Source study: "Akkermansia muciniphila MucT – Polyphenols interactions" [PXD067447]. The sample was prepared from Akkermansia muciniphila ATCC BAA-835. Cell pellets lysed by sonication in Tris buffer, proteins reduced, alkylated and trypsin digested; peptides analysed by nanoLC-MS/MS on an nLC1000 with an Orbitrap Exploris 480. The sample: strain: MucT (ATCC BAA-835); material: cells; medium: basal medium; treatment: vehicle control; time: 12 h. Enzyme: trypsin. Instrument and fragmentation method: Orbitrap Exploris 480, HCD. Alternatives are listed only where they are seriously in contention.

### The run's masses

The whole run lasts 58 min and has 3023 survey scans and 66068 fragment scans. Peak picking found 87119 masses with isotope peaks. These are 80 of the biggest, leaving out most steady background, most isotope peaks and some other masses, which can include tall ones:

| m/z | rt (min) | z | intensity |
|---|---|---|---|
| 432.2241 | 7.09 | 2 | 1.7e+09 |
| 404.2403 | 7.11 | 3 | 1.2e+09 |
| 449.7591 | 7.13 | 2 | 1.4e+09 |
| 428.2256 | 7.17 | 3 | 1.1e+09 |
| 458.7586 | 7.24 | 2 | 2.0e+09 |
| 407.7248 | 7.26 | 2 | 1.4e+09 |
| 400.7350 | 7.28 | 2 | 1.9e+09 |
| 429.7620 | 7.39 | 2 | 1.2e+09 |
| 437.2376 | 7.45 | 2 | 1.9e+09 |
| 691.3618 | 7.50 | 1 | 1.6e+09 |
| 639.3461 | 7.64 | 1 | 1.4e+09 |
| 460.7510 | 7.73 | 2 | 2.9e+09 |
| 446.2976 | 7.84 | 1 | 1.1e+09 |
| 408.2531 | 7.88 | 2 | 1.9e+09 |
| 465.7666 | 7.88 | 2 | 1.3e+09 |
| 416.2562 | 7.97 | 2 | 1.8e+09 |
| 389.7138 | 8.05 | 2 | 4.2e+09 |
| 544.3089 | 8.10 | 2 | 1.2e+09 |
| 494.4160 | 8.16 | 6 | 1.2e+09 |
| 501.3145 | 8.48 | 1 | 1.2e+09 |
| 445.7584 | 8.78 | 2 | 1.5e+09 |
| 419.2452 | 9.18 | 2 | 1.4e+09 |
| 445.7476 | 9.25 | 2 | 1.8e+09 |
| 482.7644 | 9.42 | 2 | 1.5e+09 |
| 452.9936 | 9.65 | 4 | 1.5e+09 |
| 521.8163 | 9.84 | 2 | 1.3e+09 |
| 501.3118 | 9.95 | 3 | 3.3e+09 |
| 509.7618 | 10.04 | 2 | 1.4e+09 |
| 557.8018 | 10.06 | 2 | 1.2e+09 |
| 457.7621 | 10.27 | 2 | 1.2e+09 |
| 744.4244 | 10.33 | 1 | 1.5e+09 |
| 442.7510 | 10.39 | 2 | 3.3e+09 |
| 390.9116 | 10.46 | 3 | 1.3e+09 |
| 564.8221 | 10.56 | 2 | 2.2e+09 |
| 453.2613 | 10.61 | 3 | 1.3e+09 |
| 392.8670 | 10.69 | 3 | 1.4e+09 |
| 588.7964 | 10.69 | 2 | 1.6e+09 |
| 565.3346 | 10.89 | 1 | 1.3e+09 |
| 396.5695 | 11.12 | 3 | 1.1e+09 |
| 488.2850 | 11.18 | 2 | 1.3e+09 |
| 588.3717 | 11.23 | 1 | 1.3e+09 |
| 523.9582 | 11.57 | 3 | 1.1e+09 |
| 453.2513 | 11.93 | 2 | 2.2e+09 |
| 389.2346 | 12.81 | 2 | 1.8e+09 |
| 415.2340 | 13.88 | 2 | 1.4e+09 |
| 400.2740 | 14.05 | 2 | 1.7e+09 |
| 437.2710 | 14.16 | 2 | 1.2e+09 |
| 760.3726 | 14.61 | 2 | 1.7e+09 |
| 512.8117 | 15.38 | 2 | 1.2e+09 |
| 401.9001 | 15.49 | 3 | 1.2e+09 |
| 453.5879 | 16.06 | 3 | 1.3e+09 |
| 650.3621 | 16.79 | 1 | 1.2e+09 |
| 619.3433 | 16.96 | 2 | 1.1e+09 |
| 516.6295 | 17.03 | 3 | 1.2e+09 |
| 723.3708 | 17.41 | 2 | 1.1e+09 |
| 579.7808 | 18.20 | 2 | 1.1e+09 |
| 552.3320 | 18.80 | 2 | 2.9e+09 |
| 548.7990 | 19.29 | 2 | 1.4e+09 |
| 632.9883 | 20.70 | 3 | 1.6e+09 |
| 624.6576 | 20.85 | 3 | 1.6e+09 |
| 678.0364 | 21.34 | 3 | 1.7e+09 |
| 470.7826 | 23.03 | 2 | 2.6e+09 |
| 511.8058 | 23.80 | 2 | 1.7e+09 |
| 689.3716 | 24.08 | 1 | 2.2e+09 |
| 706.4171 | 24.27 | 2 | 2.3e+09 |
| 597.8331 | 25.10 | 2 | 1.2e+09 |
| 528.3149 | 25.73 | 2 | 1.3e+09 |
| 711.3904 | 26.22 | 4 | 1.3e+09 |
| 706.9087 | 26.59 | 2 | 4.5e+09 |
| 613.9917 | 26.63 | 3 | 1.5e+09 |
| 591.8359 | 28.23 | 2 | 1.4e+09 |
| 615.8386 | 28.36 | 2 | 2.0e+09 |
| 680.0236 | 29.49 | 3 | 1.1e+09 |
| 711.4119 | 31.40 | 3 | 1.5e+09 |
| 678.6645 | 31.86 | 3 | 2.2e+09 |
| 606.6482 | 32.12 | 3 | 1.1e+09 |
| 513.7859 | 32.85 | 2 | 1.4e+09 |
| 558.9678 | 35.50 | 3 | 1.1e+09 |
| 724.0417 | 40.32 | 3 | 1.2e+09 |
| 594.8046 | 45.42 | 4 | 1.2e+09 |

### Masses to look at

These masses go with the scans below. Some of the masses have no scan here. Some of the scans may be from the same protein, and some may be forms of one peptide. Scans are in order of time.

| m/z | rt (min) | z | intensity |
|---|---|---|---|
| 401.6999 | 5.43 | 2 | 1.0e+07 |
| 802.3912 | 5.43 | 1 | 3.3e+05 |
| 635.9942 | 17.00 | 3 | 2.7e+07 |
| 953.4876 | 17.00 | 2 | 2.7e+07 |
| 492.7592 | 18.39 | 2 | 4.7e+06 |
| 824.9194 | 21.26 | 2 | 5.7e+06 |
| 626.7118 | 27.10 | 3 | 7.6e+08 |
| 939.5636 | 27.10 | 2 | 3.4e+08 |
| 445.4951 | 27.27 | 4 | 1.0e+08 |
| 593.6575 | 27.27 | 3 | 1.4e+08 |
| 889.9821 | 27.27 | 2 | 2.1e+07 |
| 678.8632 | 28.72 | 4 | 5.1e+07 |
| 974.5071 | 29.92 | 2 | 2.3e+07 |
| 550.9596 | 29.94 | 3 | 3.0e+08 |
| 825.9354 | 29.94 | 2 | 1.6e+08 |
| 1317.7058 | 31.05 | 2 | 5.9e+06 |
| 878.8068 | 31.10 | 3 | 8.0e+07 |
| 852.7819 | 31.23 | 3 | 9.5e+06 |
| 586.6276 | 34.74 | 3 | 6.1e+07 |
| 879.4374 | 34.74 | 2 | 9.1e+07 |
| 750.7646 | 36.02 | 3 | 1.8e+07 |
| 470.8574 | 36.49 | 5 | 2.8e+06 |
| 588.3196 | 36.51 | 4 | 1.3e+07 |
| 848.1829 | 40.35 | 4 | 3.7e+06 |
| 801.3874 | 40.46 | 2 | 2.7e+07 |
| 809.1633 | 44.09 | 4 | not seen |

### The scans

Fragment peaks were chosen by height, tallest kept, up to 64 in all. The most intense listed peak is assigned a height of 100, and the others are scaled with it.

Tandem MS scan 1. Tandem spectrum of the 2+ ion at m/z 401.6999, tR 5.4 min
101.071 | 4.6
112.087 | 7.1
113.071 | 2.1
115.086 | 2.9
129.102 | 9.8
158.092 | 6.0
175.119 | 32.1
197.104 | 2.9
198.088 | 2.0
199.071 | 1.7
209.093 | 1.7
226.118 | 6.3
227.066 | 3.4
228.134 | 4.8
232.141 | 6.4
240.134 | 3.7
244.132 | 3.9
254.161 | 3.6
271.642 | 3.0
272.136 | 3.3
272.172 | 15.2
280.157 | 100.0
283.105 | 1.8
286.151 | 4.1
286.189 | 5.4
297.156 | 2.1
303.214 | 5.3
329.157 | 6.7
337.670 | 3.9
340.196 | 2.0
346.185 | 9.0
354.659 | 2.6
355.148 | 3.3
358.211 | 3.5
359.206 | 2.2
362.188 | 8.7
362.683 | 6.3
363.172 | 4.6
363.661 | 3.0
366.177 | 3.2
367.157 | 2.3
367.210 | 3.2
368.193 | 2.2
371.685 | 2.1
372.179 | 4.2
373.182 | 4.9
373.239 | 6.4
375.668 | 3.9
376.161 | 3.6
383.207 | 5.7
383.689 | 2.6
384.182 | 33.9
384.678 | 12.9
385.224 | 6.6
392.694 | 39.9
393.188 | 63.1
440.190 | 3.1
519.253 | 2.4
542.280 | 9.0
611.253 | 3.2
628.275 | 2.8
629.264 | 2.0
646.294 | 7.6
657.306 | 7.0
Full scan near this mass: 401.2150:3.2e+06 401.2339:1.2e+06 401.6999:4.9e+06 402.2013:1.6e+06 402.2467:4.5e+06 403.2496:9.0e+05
Proposed peptide: RDGQNGR
Conf.: 0.99
Source protein: Small ribosomal subunit protein uS5 (rpsE, A0A2N8I790)
Assigned peaks: y1+ 175.119; y2+ 232.141; y3+ 346.185; y6+ 646.294; b2+ 272.136; b3+ 329.157; b6+ 628.275; y1-NH3+ 158.092; y6-NH3+ 629.264; b4-NH3+ 440.190; b6-NH3+ 611.253; p-H2O++ 392.694; p-NH3++ 393.188; imm. Q 101.071; imm. R-NH3 112.087

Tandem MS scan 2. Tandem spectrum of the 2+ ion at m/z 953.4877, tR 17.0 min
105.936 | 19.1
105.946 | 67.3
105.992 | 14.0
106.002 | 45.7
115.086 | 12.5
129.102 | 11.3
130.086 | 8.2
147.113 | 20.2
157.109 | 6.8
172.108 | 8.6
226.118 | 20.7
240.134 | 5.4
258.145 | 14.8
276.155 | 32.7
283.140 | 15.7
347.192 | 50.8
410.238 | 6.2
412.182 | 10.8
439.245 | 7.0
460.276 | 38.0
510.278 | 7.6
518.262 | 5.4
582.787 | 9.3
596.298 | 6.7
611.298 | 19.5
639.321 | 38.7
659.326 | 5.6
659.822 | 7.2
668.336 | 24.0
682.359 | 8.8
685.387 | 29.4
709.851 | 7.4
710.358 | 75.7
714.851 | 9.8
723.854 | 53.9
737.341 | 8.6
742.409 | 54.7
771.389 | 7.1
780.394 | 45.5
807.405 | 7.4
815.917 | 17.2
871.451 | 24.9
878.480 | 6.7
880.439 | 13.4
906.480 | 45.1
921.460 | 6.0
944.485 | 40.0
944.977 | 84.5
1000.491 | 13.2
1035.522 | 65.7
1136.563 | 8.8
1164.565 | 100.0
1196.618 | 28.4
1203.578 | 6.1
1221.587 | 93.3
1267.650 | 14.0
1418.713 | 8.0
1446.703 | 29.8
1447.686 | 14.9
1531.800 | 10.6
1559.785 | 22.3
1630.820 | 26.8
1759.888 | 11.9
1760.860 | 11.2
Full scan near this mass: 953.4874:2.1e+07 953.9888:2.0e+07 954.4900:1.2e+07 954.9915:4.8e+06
Proposed peptide: RGPQAEAPVEEGPQLAEK
Conf.: 0.99
Source protein: Small ribosomal subunit protein uS5 (rpsE, A0A2N8I790)
Assigned peaks: y1+ 147.113; y2+ 276.155; y3+ 347.192; y4+ 460.276; y6+ 685.387; y7+ 742.409; y8+ 871.451; y9+ 1000.491; y11+ 1196.618; y12+ 1267.650; b4+ 439.245; b5+ 510.278; b6+ 639.321; b7+ 710.358; b8+ 807.405; b9+ 906.480; b10+ 1035.522; b10++ 518.262; b11+ 1164.565; b11++ 582.787; b12+ 1221.587; b12++ 611.298; b13++ 659.822; b14+ 1446.703; b14++ 723.854; b15+ 1559.785; b15++ 780.394; b16+ 1630.820; b16++ 815.917; b17++ 880.439; y1-H2O+ 129.102; y1-NH3+ 130.086; y2-H2O+ 258.145; b12-H2O+ 1203.578; b14-H2O++ 714.851; b15-H2O++ 771.389; a7+ 682.359; a9+ 878.480; a11+ 1136.563; p-H2O++ 944.485; p-NH3++ 944.977; int. PQ 226.118; int. GPQ 283.140; int. PQLA 410.238; int. EGPQ 412.182

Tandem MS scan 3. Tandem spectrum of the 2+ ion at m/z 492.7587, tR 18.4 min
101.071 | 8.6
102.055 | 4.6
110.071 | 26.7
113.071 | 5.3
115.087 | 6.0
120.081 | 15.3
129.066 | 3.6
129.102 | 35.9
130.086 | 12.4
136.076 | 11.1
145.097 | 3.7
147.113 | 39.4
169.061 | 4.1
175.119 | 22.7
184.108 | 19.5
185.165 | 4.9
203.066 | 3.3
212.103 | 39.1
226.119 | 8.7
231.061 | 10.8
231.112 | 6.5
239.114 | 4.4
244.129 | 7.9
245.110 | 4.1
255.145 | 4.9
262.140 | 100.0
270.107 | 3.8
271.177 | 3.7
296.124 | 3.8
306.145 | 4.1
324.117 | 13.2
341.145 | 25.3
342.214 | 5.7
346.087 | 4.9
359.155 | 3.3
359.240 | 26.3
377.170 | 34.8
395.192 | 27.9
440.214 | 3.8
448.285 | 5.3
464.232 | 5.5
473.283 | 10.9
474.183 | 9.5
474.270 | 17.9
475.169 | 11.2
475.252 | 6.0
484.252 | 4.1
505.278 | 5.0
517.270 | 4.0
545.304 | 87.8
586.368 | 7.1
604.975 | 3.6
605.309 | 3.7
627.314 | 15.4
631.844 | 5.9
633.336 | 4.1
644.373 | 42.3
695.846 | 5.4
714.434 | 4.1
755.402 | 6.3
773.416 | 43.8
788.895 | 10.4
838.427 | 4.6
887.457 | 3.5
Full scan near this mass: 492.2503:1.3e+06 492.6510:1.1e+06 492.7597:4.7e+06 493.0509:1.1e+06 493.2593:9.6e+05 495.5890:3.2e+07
Proposed peptide: (+26)-ANEVADAIR
Conf.: 0.85
Also possible: none of these 0.15
Source protein: Small ribosomal subunit protein uS5 (rpsE, A0A2N8I790)
Assigned peaks: y1+ 175.119; y3+ 359.240; y4+ 474.270; y5+ 545.304; y6+ 644.373; y7+ 773.416; y8+ 887.457; b2+ 212.103; b3+ 341.145; b4+ 440.214; y2-NH3+ 271.177; y3-NH3+ 342.214; y7-H2O+ 755.402; b3-NH3+ 324.117; a2+ 184.108; imm. E 102.055

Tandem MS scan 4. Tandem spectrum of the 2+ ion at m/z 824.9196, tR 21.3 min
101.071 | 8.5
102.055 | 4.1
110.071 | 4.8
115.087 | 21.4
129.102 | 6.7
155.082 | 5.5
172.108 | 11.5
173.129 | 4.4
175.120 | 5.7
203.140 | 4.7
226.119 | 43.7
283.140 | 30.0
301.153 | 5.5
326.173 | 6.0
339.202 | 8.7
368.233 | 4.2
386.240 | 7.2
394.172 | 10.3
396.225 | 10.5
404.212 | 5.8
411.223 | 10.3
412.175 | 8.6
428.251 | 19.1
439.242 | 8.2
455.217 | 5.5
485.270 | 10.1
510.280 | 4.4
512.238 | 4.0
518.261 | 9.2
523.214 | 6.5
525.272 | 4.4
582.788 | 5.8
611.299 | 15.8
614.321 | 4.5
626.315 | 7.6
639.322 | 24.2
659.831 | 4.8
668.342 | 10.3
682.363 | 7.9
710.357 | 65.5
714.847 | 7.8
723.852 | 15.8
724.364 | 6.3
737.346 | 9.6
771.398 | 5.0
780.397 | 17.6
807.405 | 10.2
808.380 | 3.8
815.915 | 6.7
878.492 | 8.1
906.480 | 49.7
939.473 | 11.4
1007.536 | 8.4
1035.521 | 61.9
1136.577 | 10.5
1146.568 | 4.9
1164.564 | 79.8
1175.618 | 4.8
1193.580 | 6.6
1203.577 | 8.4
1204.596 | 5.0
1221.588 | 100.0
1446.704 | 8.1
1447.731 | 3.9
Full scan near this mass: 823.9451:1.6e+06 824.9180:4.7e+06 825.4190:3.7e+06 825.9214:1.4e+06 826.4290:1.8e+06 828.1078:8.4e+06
Relative to scan 2, this peptide measures about 257.14 Da lighter. The peaks in common include scan 2's b11+, b11++, b12+, b12++, b13++, b14+, b14++ and b15++. Moved by the same mass: scan 2's y4+ to 203.140 (y2+ here), y6+ to 428.251 (y4+ here), y7+ to 485.270 (y5+ here), y8+ to 614.321 (y6+ here), y11+ to 939.473 (y9+ here).
Proposed peptide: RGPQAEAPVEEGPQLA
Conf.: 0.99
Source protein: Small ribosomal subunit protein uS5 (rpsE, A0A2N8I790)
Assigned peaks: y2+ 203.140; y4+ 428.251; y5+ 485.270; y6+ 614.321; y9+ 939.473; b4+ 439.242; b5+ 510.280; b6+ 639.322; b7+ 710.357; b8+ 807.405; b8++ 404.212; b9+ 906.480; b10+ 1035.521; b10++ 518.261; b11+ 1164.564; b11++ 582.788; b12+ 1221.588; b12++ 611.299; b13++ 659.831; b14+ 1446.704; b14++ 723.852; b15++ 780.397; y4-NH3+ 411.223; y12-NH3+ 1193.580; b11-H2O+ 1146.568; b12-H2O+ 1203.577; b14-H2O++ 714.847; b15-H2O++ 771.398; a7+ 682.363; a9+ 878.492; a11+ 1136.577; p-H2O++ 815.915; int. GP 155.082; int. PQ 226.119; int. GPQ 283.140; int. PVE 326.173; int. PQL 339.202; int. GPQL 396.225; int. PVEE 455.217; int. PVEEG 512.238; imm. Q 101.071; imm. E 102.055

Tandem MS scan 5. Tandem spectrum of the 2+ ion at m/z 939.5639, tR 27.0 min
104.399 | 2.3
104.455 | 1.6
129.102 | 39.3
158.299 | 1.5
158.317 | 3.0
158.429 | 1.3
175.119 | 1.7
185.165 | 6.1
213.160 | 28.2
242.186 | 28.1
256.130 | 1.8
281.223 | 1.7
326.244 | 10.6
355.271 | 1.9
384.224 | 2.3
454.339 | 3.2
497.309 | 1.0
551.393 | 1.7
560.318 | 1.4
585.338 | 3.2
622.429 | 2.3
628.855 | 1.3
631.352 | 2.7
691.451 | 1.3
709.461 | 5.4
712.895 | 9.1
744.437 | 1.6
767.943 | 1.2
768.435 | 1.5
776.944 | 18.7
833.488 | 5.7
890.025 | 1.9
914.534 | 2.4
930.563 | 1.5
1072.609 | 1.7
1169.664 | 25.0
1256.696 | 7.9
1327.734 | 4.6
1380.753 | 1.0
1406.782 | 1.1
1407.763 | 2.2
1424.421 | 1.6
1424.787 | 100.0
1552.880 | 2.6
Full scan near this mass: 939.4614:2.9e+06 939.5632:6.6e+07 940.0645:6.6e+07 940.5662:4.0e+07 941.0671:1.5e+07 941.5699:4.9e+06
Proposed peptide: VLLKPASPGTGLIAGNTIR
Conf.: 0.99
Source protein: Small ribosomal subunit protein uS5 (rpsE, A0A2N8I790)
Assigned peaks: y1+ 175.119; y5+ 560.318; y6+ 631.352; y7+ 744.437; y9+ 914.534; y11+ 1072.609; y12+ 1169.664; y12++ 585.338; y13+ 1256.696; y13++ 628.855; y14+ 1327.734; y15+ 1424.787; y15++ 712.895; y16+ 1552.880; y16++ 776.944; y17++ 833.488; y18++ 890.025; b2+ 213.160; b3+ 326.244; b4+ 454.339; b5+ 551.393; b6+ 622.429; b7+ 709.461; y15-H2O+ 1406.782; y15-NH3+ 1407.763; y16-H2O++ 767.943; y16-NH3++ 768.435; b7-H2O+ 691.451; a2+ 185.165; p-H2O++ 930.563; int. LK 242.186; int. PAS 256.130; int. LLK 355.271; int. KPAS 384.224

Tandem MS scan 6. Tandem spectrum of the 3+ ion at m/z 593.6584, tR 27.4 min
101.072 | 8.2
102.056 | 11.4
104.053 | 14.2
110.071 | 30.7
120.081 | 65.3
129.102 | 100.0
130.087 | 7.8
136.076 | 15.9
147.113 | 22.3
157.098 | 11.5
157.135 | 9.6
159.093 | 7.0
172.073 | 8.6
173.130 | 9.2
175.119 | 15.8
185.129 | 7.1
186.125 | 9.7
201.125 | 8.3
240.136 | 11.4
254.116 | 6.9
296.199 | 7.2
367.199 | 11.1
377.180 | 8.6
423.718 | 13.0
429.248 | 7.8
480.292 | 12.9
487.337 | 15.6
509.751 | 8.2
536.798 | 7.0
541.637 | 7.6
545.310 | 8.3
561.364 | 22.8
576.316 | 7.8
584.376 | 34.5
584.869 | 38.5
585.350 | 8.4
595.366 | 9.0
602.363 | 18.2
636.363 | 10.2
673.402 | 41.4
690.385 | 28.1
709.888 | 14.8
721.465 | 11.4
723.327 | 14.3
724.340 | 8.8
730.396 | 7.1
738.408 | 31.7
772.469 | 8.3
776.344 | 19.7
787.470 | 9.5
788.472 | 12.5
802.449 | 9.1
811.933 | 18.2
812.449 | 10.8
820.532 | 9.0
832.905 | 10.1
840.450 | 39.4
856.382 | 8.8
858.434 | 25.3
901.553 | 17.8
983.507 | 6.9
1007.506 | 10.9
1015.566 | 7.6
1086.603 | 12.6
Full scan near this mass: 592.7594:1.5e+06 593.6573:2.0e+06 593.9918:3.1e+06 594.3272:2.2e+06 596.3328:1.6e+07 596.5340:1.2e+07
Proposed peptide: VGFGFGKANEVADAIRK
Conf.: 0.99
Source protein: Small ribosomal subunit protein uS5 (rpsE, A0A2N8I790)
Assigned peaks: y1+ 147.113; y4+ 487.337; y5+ 602.363; y6+ 673.402; y7+ 772.469; y9+ 1015.566; y10+ 1086.603; y12++ 636.363; y13++ 709.888; y14++ 738.408; y15++ 811.933; y16++ 840.450; b2+ 157.098; b10+ 1007.506; y1-NH3+ 130.087; a2+ 129.102; int. AI-CO 157.135; int. AI 185.129; int. GK 186.125; imm. E 102.056; imm. F 120.081

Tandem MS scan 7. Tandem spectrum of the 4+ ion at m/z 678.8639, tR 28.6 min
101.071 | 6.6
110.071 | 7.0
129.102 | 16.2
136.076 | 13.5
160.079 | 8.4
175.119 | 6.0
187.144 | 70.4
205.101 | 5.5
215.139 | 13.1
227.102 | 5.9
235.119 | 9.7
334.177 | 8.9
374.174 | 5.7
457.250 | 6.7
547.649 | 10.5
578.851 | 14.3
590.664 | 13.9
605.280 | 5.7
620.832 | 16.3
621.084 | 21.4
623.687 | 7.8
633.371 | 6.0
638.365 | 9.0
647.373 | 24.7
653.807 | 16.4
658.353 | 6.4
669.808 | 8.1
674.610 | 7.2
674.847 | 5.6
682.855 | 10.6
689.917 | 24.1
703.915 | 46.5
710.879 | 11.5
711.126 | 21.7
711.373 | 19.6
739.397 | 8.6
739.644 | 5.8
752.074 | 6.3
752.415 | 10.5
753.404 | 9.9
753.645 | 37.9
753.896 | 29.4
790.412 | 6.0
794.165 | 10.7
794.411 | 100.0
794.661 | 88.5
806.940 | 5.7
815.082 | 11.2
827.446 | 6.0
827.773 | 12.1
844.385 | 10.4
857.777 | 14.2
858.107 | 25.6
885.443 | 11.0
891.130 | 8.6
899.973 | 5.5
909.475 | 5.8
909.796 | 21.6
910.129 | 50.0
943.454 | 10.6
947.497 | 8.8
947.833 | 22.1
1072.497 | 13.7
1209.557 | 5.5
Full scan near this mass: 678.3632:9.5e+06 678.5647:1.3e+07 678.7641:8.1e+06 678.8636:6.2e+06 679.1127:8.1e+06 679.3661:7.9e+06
Proposed peptide: RQLRPVSIANGTIPHEVYSEFGGGK
Conf.: 0.90
Source protein: Small ribosomal subunit protein uS5 (rpsE, A0A2N8I790)
Assigned peaks: y8+ 844.385; y9+ 943.454; y10+ 1072.497; y11+ 1209.557; y11++ 605.280; y12++ 653.807; b12++ 647.373; b13++ 703.915; b15+++ 547.649; b16+++ 590.664; b17+++ 623.687; y1-H2O+ 129.102; b12-H2O++ 638.365; p-NH3++++ 674.610; imm. Q 101.071; imm. H 110.071; imm. Y 136.076

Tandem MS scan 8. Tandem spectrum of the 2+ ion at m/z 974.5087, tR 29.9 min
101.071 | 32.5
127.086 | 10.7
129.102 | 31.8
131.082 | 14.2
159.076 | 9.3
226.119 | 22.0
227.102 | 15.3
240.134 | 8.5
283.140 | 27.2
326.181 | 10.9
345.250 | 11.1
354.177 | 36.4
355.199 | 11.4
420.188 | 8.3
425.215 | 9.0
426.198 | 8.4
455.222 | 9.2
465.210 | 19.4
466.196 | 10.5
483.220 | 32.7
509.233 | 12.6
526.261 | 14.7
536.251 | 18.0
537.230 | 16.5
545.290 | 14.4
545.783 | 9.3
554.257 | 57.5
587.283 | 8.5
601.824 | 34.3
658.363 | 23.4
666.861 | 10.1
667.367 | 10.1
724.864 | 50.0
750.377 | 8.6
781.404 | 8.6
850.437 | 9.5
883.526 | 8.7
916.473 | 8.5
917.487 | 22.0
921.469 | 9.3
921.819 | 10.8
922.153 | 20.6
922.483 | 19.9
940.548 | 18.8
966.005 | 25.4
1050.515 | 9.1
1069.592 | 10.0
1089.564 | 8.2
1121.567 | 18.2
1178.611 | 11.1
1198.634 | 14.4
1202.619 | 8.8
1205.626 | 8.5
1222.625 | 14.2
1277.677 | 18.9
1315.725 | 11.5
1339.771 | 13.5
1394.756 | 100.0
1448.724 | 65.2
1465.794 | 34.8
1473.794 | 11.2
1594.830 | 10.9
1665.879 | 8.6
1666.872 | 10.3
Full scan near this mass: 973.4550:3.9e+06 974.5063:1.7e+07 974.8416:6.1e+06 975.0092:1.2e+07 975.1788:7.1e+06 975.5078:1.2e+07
Proposed peptide: GPQAEAPVEEGPQLAEKVV
Conf.: 0.99
Source protein: Small ribosomal subunit protein uS5 (rpsE, A0A2N8I790)
Assigned peaks: y3+ 345.250; y8+ 883.526; y9+ 940.548; y10+ 1069.592; y11+ 1198.634; y13+ 1394.756; y14+ 1465.794; y15+ 1594.830; y16+ 1665.879; b3+ 283.140; b4+ 354.177; b5+ 483.220; b6+ 554.257; b8+ 750.377; b5-H2O+ 465.210; b5-NH3+ 466.196; b6-H2O+ 536.251; b6-NH3+ 537.230; a2+ 127.086; a4+ 326.181; a6+ 526.261; int. PQ 226.119; int. PQAE 426.198; imm. Q 101.071; y16+ M+1 1666.872

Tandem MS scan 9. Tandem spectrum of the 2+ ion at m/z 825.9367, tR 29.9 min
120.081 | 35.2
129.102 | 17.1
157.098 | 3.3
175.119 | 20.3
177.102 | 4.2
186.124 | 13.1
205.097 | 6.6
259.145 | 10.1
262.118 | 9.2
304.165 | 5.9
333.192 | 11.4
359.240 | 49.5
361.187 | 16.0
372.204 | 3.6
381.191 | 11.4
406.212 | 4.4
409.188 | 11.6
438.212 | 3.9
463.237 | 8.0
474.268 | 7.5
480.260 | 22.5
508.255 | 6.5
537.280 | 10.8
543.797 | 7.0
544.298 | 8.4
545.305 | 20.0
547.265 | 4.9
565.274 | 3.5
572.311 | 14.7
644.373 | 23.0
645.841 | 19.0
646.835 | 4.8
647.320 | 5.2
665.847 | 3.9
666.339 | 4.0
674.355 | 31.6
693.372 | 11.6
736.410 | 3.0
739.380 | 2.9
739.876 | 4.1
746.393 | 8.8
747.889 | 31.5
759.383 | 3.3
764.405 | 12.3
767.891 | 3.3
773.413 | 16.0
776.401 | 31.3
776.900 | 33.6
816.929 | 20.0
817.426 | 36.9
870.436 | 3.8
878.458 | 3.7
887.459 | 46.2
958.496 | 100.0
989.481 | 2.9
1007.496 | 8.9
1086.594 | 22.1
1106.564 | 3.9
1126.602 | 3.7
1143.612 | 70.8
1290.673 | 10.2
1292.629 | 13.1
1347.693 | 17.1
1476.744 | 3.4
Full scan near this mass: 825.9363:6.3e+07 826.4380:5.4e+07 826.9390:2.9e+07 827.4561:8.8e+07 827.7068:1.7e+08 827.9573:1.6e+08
Against scan 6, the neutral mass is about 128.09 Da lighter. Shared peaks include that scan's b2+ and b10+. Shifted by that mass: that scan's y4+ to 359.240 (y3+ here), y5+ to 474.268 (y4+ here), y6+ to 545.305 (y5+ here), y7+ to 644.373 (y6+ here), y9+ to 887.459 (y8+ here).
Proposed peptide: VGFGFGKANEVADAIR
Conf.: 0.99
Source protein: Small ribosomal subunit protein uS5 (rpsE, A0A2N8I790)
Assigned peaks: y1+ 175.119; y3+ 359.240; y4+ 474.268; y5+ 545.305; y6+ 644.373; y7+ 773.413; y8+ 887.459; y9+ 958.496; y10+ 1086.594; y10++ 543.797; y11+ 1143.612; y11++ 572.311; y12+ 1290.673; y12++ 645.841; y13+ 1347.693; y13++ 674.355; y14++ 747.889; y15++ 776.401; b2+ 157.098; b3+ 304.165; b4+ 361.187; b5+ 508.255; b6+ 565.274; b7+ 693.372; b8+ 764.405; b9+ 878.458; b10+ 1007.496; b11+ 1106.564; b13+ 1292.629; b15+ 1476.744; y8-NH3+ 870.436; y13-NH3++ 665.847; y14-NH3++ 739.380; y15-NH3++ 767.891; b6-H2O+ 547.265; b8-H2O+ 746.393; b10-H2O+ 989.481; a2+ 129.102; a4+ 333.192; a5+ 480.260; a6+ 537.280; a8+ 736.410; p-H2O++ 816.929; p-NH3++ 817.426; int. GF-CO 177.102; int. GK 186.124; int. GF 205.097; int. GFG 262.118; int. GFGF 409.188; imm. F 120.081; y10++ M+1 544.298; y14-NH3++ M+1 739.876; y15++ M+1 776.900

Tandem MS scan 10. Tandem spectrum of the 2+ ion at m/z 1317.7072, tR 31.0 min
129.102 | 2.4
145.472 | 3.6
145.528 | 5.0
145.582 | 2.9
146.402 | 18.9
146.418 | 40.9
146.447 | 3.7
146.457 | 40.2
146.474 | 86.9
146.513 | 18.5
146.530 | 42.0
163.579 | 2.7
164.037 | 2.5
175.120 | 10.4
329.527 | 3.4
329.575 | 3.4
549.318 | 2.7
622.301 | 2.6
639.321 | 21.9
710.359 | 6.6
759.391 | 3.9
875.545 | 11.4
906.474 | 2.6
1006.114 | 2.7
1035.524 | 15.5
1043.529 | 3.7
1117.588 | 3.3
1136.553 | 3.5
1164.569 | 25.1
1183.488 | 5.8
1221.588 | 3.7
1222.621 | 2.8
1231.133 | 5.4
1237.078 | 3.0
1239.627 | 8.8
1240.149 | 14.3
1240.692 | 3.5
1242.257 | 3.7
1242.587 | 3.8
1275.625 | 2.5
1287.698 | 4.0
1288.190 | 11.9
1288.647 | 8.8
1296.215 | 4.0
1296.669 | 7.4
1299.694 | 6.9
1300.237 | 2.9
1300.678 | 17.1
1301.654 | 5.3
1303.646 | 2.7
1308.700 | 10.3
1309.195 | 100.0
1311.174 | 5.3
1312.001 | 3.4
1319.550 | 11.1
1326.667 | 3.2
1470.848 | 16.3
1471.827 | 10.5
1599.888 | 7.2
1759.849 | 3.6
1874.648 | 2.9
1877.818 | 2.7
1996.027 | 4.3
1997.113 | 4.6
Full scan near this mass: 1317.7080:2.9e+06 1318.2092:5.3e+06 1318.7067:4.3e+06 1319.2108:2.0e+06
Against scan 2, the neutral mass is about 728.44 Da heavier. The peaks in common include that scan's b6+, b7+, b9+, b10+, b11+ and b12+. Moved by the same mass: scan 2's y1+ to 875.545 (y7+ here), y7+ to 1470.848 (y13+ here), y8+ to 1599.888 (y14+ here).
Proposed peptide: RGPQAEAPVEEGPQLAEKVVFINR
Conf.: 0.90
Source protein: Small ribosomal subunit protein uS5 (rpsE, A0A2N8I790)
Assigned peaks: y1+ 175.120; y4+ 549.318; y7+ 875.545; y13+ 1470.848; y14+ 1599.888; b6+ 639.321; b7+ 710.359; b9+ 906.474; b10+ 1035.524; b11+ 1164.569; b12+ 1221.588; b17+ 1759.849; y23-NH3++ 1231.133; b6-NH3+ 622.301; p-H2O++ 1308.700; p-NH3++ 1309.195

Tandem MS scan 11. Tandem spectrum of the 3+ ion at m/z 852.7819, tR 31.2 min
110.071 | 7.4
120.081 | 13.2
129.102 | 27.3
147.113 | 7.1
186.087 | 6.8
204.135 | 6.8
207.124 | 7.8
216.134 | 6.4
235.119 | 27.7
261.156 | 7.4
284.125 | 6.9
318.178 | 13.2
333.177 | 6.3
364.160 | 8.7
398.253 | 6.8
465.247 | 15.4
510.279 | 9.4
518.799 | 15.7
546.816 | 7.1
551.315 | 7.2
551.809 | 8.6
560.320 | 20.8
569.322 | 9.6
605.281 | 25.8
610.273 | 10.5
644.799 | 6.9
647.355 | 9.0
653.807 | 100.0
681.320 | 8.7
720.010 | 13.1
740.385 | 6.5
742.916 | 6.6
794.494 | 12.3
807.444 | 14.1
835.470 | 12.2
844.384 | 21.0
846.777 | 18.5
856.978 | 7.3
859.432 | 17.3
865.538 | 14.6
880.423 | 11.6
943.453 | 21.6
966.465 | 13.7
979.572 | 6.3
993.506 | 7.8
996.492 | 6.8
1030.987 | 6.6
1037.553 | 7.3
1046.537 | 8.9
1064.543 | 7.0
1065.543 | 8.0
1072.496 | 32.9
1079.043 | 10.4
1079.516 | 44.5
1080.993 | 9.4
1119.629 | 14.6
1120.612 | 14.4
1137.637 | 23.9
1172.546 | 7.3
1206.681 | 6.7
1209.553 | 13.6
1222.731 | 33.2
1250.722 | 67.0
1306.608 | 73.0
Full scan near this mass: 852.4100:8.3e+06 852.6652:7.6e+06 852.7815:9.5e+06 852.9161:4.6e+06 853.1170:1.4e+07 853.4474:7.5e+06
Relative to scan 7, this peptide measures about 156.10 Da lighter. Shared peaks include that scan's y8+, y9+, y10+, y11+, y11++ and y12++. Shifted by that mass, divided by the ion's charge: that scan's b12++ to 569.322 (b11++ here).
Proposed peptide: QLRPVSIANGTIPHEVYSEFGGGK
Conf.: 0.99
Source protein: Small ribosomal subunit protein uS5 (rpsE, A0A2N8I790)
Assigned peaks: y1+ 147.113; y2+ 204.135; y3+ 261.156; y4+ 318.178; y5+ 465.247; y7+ 681.320; y8+ 844.384; y9+ 943.453; y10+ 1072.496; y11+ 1209.553; y11++ 605.281; y12+ 1306.608; y12++ 653.807; b3+ 398.253; b7+ 794.494; b9+ 979.572; b10++ 518.799; b11+ 1137.637; b11++ 569.322; b12+ 1250.722; b14++ 742.916; b15++ 807.444; b16++ 856.978; b19++ 1046.537; y1-H2O+ 129.102; y12-H2O++ 644.799; b11-H2O+ 1119.629; b11-NH3+ 1120.612; b11-H2O++ 560.320; a12+ 1222.731; p-H2O+++ 846.777; int. AN 186.087; int. PH-CO 207.124; int. PH 235.119; int. PHE 364.160; imm. H 110.071; imm. F 120.081

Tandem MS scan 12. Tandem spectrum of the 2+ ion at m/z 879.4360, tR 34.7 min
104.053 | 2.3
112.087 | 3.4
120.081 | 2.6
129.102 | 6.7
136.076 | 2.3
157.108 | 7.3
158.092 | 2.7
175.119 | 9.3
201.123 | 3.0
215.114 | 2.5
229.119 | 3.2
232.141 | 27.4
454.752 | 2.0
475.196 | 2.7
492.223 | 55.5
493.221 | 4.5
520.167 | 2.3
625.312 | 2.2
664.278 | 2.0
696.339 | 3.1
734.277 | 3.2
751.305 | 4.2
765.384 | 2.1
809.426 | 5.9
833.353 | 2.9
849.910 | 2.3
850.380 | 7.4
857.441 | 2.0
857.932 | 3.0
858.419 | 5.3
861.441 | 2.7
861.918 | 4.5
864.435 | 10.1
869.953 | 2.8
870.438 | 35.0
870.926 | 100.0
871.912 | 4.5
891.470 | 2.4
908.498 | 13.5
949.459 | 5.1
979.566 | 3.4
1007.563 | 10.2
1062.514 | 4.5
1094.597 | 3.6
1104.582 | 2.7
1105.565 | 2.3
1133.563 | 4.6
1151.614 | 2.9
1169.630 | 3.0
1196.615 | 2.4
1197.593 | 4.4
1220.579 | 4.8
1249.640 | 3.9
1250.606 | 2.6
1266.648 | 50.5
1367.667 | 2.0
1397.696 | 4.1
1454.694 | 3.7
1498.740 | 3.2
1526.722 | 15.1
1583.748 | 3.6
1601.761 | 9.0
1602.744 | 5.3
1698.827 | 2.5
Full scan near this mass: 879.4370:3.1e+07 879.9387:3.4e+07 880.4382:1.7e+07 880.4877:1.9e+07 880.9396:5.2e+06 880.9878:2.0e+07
Proposed peptide: RFSFSALVVSGDMEGR
Conf.: 0.99
Source protein: Small ribosomal subunit protein uS5 (rpsE, A0A2N8I790)
Assigned peaks: y1+ 175.119; y2+ 232.141; y4+ 492.223; y6+ 664.278; y7+ 751.305; y8+ 850.380; y10+ 1062.514; y11+ 1133.563; y12+ 1220.579; y13+ 1367.667; y14+ 1454.694; y15+ 1601.761; b5+ 625.312; b6+ 696.339; b7+ 809.426; b8+ 908.498; b8++ 454.752; b9+ 1007.563; b10+ 1094.597; b11+ 1151.614; b12+ 1266.648; b13+ 1397.696; b14+ 1526.722; b15+ 1583.748; y1-H2O+ 157.108; y1-NH3+ 158.092; y2-NH3+ 215.114; y4-NH3+ 475.196; y7-NH3+ 734.277; y8-NH3+ 833.353; b8-NH3+ 891.470; b12-NH3+ 1249.640; a9+ 979.566; a14+ 1498.740; p-H2O++ 870.438; p-NH3++ 870.926; imm. M 104.053; imm. R-NH3 112.087; imm. F 120.081

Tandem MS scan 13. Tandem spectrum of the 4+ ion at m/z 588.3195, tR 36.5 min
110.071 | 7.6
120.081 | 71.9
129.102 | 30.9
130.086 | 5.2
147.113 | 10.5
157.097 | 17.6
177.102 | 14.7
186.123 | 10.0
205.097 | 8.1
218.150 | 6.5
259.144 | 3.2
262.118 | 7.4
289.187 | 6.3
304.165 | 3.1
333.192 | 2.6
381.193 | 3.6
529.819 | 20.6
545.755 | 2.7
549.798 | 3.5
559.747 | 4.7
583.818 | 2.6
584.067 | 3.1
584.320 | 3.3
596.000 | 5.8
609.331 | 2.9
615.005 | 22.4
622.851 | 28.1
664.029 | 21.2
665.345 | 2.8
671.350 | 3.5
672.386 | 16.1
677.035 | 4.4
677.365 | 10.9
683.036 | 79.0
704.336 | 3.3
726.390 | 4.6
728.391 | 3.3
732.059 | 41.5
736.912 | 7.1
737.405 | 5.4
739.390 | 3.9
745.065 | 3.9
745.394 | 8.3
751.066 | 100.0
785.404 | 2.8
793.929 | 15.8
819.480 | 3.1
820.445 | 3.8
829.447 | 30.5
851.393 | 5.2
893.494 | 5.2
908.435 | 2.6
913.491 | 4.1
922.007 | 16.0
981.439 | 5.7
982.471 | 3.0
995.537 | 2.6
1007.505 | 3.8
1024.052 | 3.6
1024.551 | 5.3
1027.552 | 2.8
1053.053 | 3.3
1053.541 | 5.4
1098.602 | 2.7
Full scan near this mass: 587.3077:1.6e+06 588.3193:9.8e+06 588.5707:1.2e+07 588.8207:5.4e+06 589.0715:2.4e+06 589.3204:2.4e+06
Relative to scan 6, this peptide measures about 571.30 Da heavier. The peaks in common include scan 6's b2+ and y1+. Moved by the same mass, divided by the ion's charge: scan 6's y12++ to 922.007 (y18++ here), y13++ to 995.537 (y19++ here), y14++ to 1024.052 (y20++ here).
Proposed peptide: VGFGFGKANEVADAIRKATEAAK
Conf.: 0.99
Source protein: Small ribosomal subunit protein uS5 (rpsE, A0A2N8I790)
Assigned peaks: y1+ 147.113; y2+ 218.150; y3+ 289.187; y10++ 529.819; y12++ 622.851; y13++ 672.386; y14++ 736.912; y15++ 793.929; y16++ 829.447; y17++ 893.494; y17+++ 596.000; y18++ 922.007; y18+++ 615.005; y19++ 995.537; y19+++ 664.029; y20++ 1024.052; y20+++ 683.036; y21+++ 732.059; y22+++ 751.066; b2+ 157.097; b3+ 304.165; y1-NH3+ 130.086; y14-NH3++ 728.391; y16-H2O++ 820.445; y18-NH3++ 913.491; a2+ 129.102; p-H2O++++ 583.818; p-NH3++++ 584.067; int. GF-CO 177.102; int. GK 186.123; int. GF 205.097; int. GFG 262.118; int. FGK 333.192; imm. F 120.081; p-NH3++++ M+1 584.320; y20++ M+1 1024.551

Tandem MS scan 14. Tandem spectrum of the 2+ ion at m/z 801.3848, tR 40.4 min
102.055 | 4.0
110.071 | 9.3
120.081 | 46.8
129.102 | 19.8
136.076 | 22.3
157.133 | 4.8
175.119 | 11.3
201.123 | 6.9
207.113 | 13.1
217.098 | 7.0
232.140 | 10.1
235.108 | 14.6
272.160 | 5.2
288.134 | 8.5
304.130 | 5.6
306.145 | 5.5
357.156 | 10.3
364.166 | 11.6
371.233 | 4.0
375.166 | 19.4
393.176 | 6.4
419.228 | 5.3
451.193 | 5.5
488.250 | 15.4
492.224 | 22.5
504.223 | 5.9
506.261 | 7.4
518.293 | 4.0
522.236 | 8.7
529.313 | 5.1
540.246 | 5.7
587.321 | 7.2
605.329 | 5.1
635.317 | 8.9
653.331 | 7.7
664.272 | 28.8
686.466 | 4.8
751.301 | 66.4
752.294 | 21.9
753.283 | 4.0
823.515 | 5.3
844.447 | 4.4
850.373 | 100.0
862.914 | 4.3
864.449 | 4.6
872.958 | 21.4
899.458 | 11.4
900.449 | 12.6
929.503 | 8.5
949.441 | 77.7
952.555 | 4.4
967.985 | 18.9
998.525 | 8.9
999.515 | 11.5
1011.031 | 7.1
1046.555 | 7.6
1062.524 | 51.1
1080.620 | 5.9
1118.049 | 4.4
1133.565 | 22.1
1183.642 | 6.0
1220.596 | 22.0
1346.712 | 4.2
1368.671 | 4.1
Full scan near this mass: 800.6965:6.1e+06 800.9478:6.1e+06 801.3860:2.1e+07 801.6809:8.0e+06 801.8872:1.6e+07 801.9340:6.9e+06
Relative to scan 12, the neutral mass is about 156.10 Da lighter. Shared peaks include that scan's y2+, y4+, y6+, y7+, y8+, y10+, y11+ and y12+. Moved by the same mass: scan 12's b6+ to 540.246 (b5+ here), b7+ to 653.331 (b6+ here).
Proposed peptide: FSFSALVVSGDMEGR
Conf.: 0.99
Source protein: Small ribosomal subunit protein uS5 (rpsE, A0A2N8I790)
Assigned peaks: y1+ 175.119; y2+ 232.140; y4+ 492.224; y6+ 664.272; y7+ 751.301; y8+ 850.373; y9+ 949.441; y10+ 1062.524; y11+ 1133.565; y12+ 1220.596; b2+ 235.108; b5+ 540.246; b6+ 653.331; b2-H2O+ 217.098; b3-H2O+ 364.166; b4-H2O+ 451.193; b5-H2O+ 522.236; b6-H2O+ 635.317; a2+ 207.113; int. SAL 272.160; int. FSA-H2O 288.134; int. FSA 306.145; int. SFSA 393.176; int. FSAL 419.228; imm. E 102.055; imm. F 120.081
Likely interfering peptide: VRLTNGEEVIAYIGGEGHNLQEHSIVLVR, 4+, precursor 801.43. Ions: y7+ 823.515; b8+ 899.458; y8+ 952.555; b9+ 998.525; y9+ 1080.620

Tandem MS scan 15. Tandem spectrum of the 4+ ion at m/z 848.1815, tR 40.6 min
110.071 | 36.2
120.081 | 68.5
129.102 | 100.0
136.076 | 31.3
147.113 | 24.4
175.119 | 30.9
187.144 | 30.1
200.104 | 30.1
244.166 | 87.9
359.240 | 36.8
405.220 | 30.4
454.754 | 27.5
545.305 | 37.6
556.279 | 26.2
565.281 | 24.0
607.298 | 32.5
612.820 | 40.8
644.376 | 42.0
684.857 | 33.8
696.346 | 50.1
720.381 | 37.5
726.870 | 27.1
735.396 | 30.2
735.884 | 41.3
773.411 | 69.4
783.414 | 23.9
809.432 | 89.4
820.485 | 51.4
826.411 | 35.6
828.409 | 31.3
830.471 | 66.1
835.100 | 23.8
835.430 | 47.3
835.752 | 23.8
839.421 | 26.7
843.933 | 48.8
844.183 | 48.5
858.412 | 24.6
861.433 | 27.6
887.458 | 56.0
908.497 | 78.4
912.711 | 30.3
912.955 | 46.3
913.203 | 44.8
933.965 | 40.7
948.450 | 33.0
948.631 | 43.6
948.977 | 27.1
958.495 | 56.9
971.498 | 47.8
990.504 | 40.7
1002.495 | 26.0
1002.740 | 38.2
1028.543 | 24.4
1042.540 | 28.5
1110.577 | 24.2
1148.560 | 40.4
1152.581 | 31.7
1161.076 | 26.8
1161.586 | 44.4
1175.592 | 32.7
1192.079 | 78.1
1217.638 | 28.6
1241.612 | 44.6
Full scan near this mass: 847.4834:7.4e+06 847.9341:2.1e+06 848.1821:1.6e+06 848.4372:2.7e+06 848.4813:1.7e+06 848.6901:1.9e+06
Against scan 12, the neutral mass is about 1631.84 Da heavier. The peaks in common include that scan's b6+, b7+, b8+, b8++ and y1+.
Proposed peptide: RFSFSALVVSGDMEGRVGFGFGKANEVADAIR
Conf.: 0.90
Source protein: Small ribosomal subunit protein uS5 (rpsE, A0A2N8I790)
Assigned peaks: y1+ 175.119; y3+ 359.240; y5+ 545.305; y6+ 644.376; y7+ 773.411; y8+ 887.458; y9+ 958.495; y22++ 1148.560; y23++ 1192.079; y24++ 1241.612; b6+ 696.346; b7+ 809.432; b7++ 405.220; b8+ 908.497; b8++ 454.754; b5-H2O+ 607.298; b16-H2O++ 861.433; p-NH3++++ 843.933; imm. F 120.081; p-NH3++++ M+1 844.183

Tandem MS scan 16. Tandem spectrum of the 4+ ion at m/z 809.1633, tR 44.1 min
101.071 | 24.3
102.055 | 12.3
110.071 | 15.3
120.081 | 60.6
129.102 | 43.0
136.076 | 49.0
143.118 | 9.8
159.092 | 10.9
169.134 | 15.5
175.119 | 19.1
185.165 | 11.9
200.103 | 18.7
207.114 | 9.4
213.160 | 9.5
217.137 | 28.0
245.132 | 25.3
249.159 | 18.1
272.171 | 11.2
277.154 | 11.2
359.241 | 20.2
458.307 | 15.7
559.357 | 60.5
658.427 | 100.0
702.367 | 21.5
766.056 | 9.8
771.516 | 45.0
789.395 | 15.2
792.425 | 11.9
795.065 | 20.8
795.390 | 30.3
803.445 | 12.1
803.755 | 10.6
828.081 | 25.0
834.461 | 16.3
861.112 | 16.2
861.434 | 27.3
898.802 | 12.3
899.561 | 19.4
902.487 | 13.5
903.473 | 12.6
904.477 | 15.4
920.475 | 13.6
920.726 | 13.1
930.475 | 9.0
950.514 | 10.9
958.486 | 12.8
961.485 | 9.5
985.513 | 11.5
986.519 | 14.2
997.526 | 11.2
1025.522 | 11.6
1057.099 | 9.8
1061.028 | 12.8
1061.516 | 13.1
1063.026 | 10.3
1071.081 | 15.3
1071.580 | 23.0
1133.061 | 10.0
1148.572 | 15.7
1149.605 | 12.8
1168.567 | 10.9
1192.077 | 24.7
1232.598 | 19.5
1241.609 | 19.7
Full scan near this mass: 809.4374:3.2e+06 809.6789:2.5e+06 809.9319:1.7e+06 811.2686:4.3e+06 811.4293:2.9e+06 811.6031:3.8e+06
Compared with scan 15, the neutral mass is about 156.07 Da lighter. The peaks in common include scan 15's y1+, y3+, y9+, y22++ and y23++.
Proposed peptide: FSFSALVVSGDMEGRVGFGFGKANEVADAIR
Conf.: 0.90
Source protein: Small ribosomal subunit protein uS5 (rpsE, A0A2N8I790)
Assigned peaks: y1+ 175.119; y3+ 359.241; y9+ 958.486; y22++ 1148.572; y22+++ 766.056; y23++ 1192.077; y23+++ 795.065; y24+++ 828.081; y25+++ 861.112; y26+++ 898.802; b12+ 1241.609; y24-H2O++ 1232.598; b9-H2O+ 920.475; b17-H2O++ 861.434; a2+ 207.114; imm. E 102.055; imm. F 120.081
Likely interfering peptide: LMVGTGKFPSNESMKEALEASGAQIVTVALR, 4+, precursor 809.43. Ions: b2+ 245.132; y5+ 559.357; y6+ 658.427; y7+ 771.516; b8+ 834.461

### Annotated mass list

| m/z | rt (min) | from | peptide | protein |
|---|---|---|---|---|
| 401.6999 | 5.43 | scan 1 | RDGQNGR | rpsE |
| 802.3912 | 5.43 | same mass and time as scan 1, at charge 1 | RDGQNGR | rpsE |
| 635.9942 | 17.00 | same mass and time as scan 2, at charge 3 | RGPQAEAPVEEGPQLAEK | rpsE |
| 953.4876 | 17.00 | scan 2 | RGPQAEAPVEEGPQLAEK | rpsE |
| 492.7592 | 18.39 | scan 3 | (+26)-ANEVADAIR | rpsE |
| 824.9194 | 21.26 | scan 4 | RGPQAEAPVEEGPQLA | rpsE |
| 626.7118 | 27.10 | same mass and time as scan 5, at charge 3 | VLLKPASPGTGLIAGNTIR | rpsE |
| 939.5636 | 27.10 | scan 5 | VLLKPASPGTGLIAGNTIR | rpsE |
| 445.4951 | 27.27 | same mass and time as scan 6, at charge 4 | VGFGFGKANEVADAIRK | rpsE |
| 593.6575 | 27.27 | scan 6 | VGFGFGKANEVADAIRK | rpsE |
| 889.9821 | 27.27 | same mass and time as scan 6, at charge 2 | VGFGFGKANEVADAIRK | rpsE |
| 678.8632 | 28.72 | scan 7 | RQLRPVSIANGTIPHEVYSEFGGGK | rpsE |
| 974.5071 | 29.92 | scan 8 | GPQAEAPVEEGPQLAEKVV | rpsE |
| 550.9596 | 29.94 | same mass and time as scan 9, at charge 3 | VGFGFGKANEVADAIR | rpsE |
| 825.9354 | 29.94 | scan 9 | VGFGFGKANEVADAIR | rpsE |
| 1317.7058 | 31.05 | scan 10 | RGPQAEAPVEEGPQLAEKVVFINR | rpsE |
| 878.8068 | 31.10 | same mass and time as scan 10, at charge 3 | RGPQAEAPVEEGPQLAEKVVFINR | rpsE |
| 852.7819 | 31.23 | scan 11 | QLRPVSIANGTIPHEVYSEFGGGK | rpsE |
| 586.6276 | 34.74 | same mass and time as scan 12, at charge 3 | RFSFSALVVSGDMEGR | rpsE |
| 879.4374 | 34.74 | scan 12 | RFSFSALVVSGDMEGR | rpsE |
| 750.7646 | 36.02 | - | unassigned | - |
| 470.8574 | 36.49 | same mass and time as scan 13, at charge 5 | VGFGFGKANEVADAIRKATEAAK | rpsE |
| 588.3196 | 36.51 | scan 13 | VGFGFGKANEVADAIRKATEAAK | rpsE |
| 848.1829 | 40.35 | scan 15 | RFSFSALVVSGDMEGRVGFGFGKANEVADAIR | rpsE |
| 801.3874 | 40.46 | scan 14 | FSFSALVVSGDMEGR | rpsE |
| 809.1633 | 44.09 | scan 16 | FSFSALVVSGDMEGRVGFGFGKANEVADAIR | rpsE |

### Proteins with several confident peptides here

- Scans 1, 2, 3, 4, 5, 6, 7, 8, 9, 10, 11, 12, 13, 14, 15 and 16: 16 peptides of Small ribosomal subunit protein uS5 (rpsE, A0A2N8I790). These scans cover residues 35-41, 52-75 and 85-167 of its 220 residues.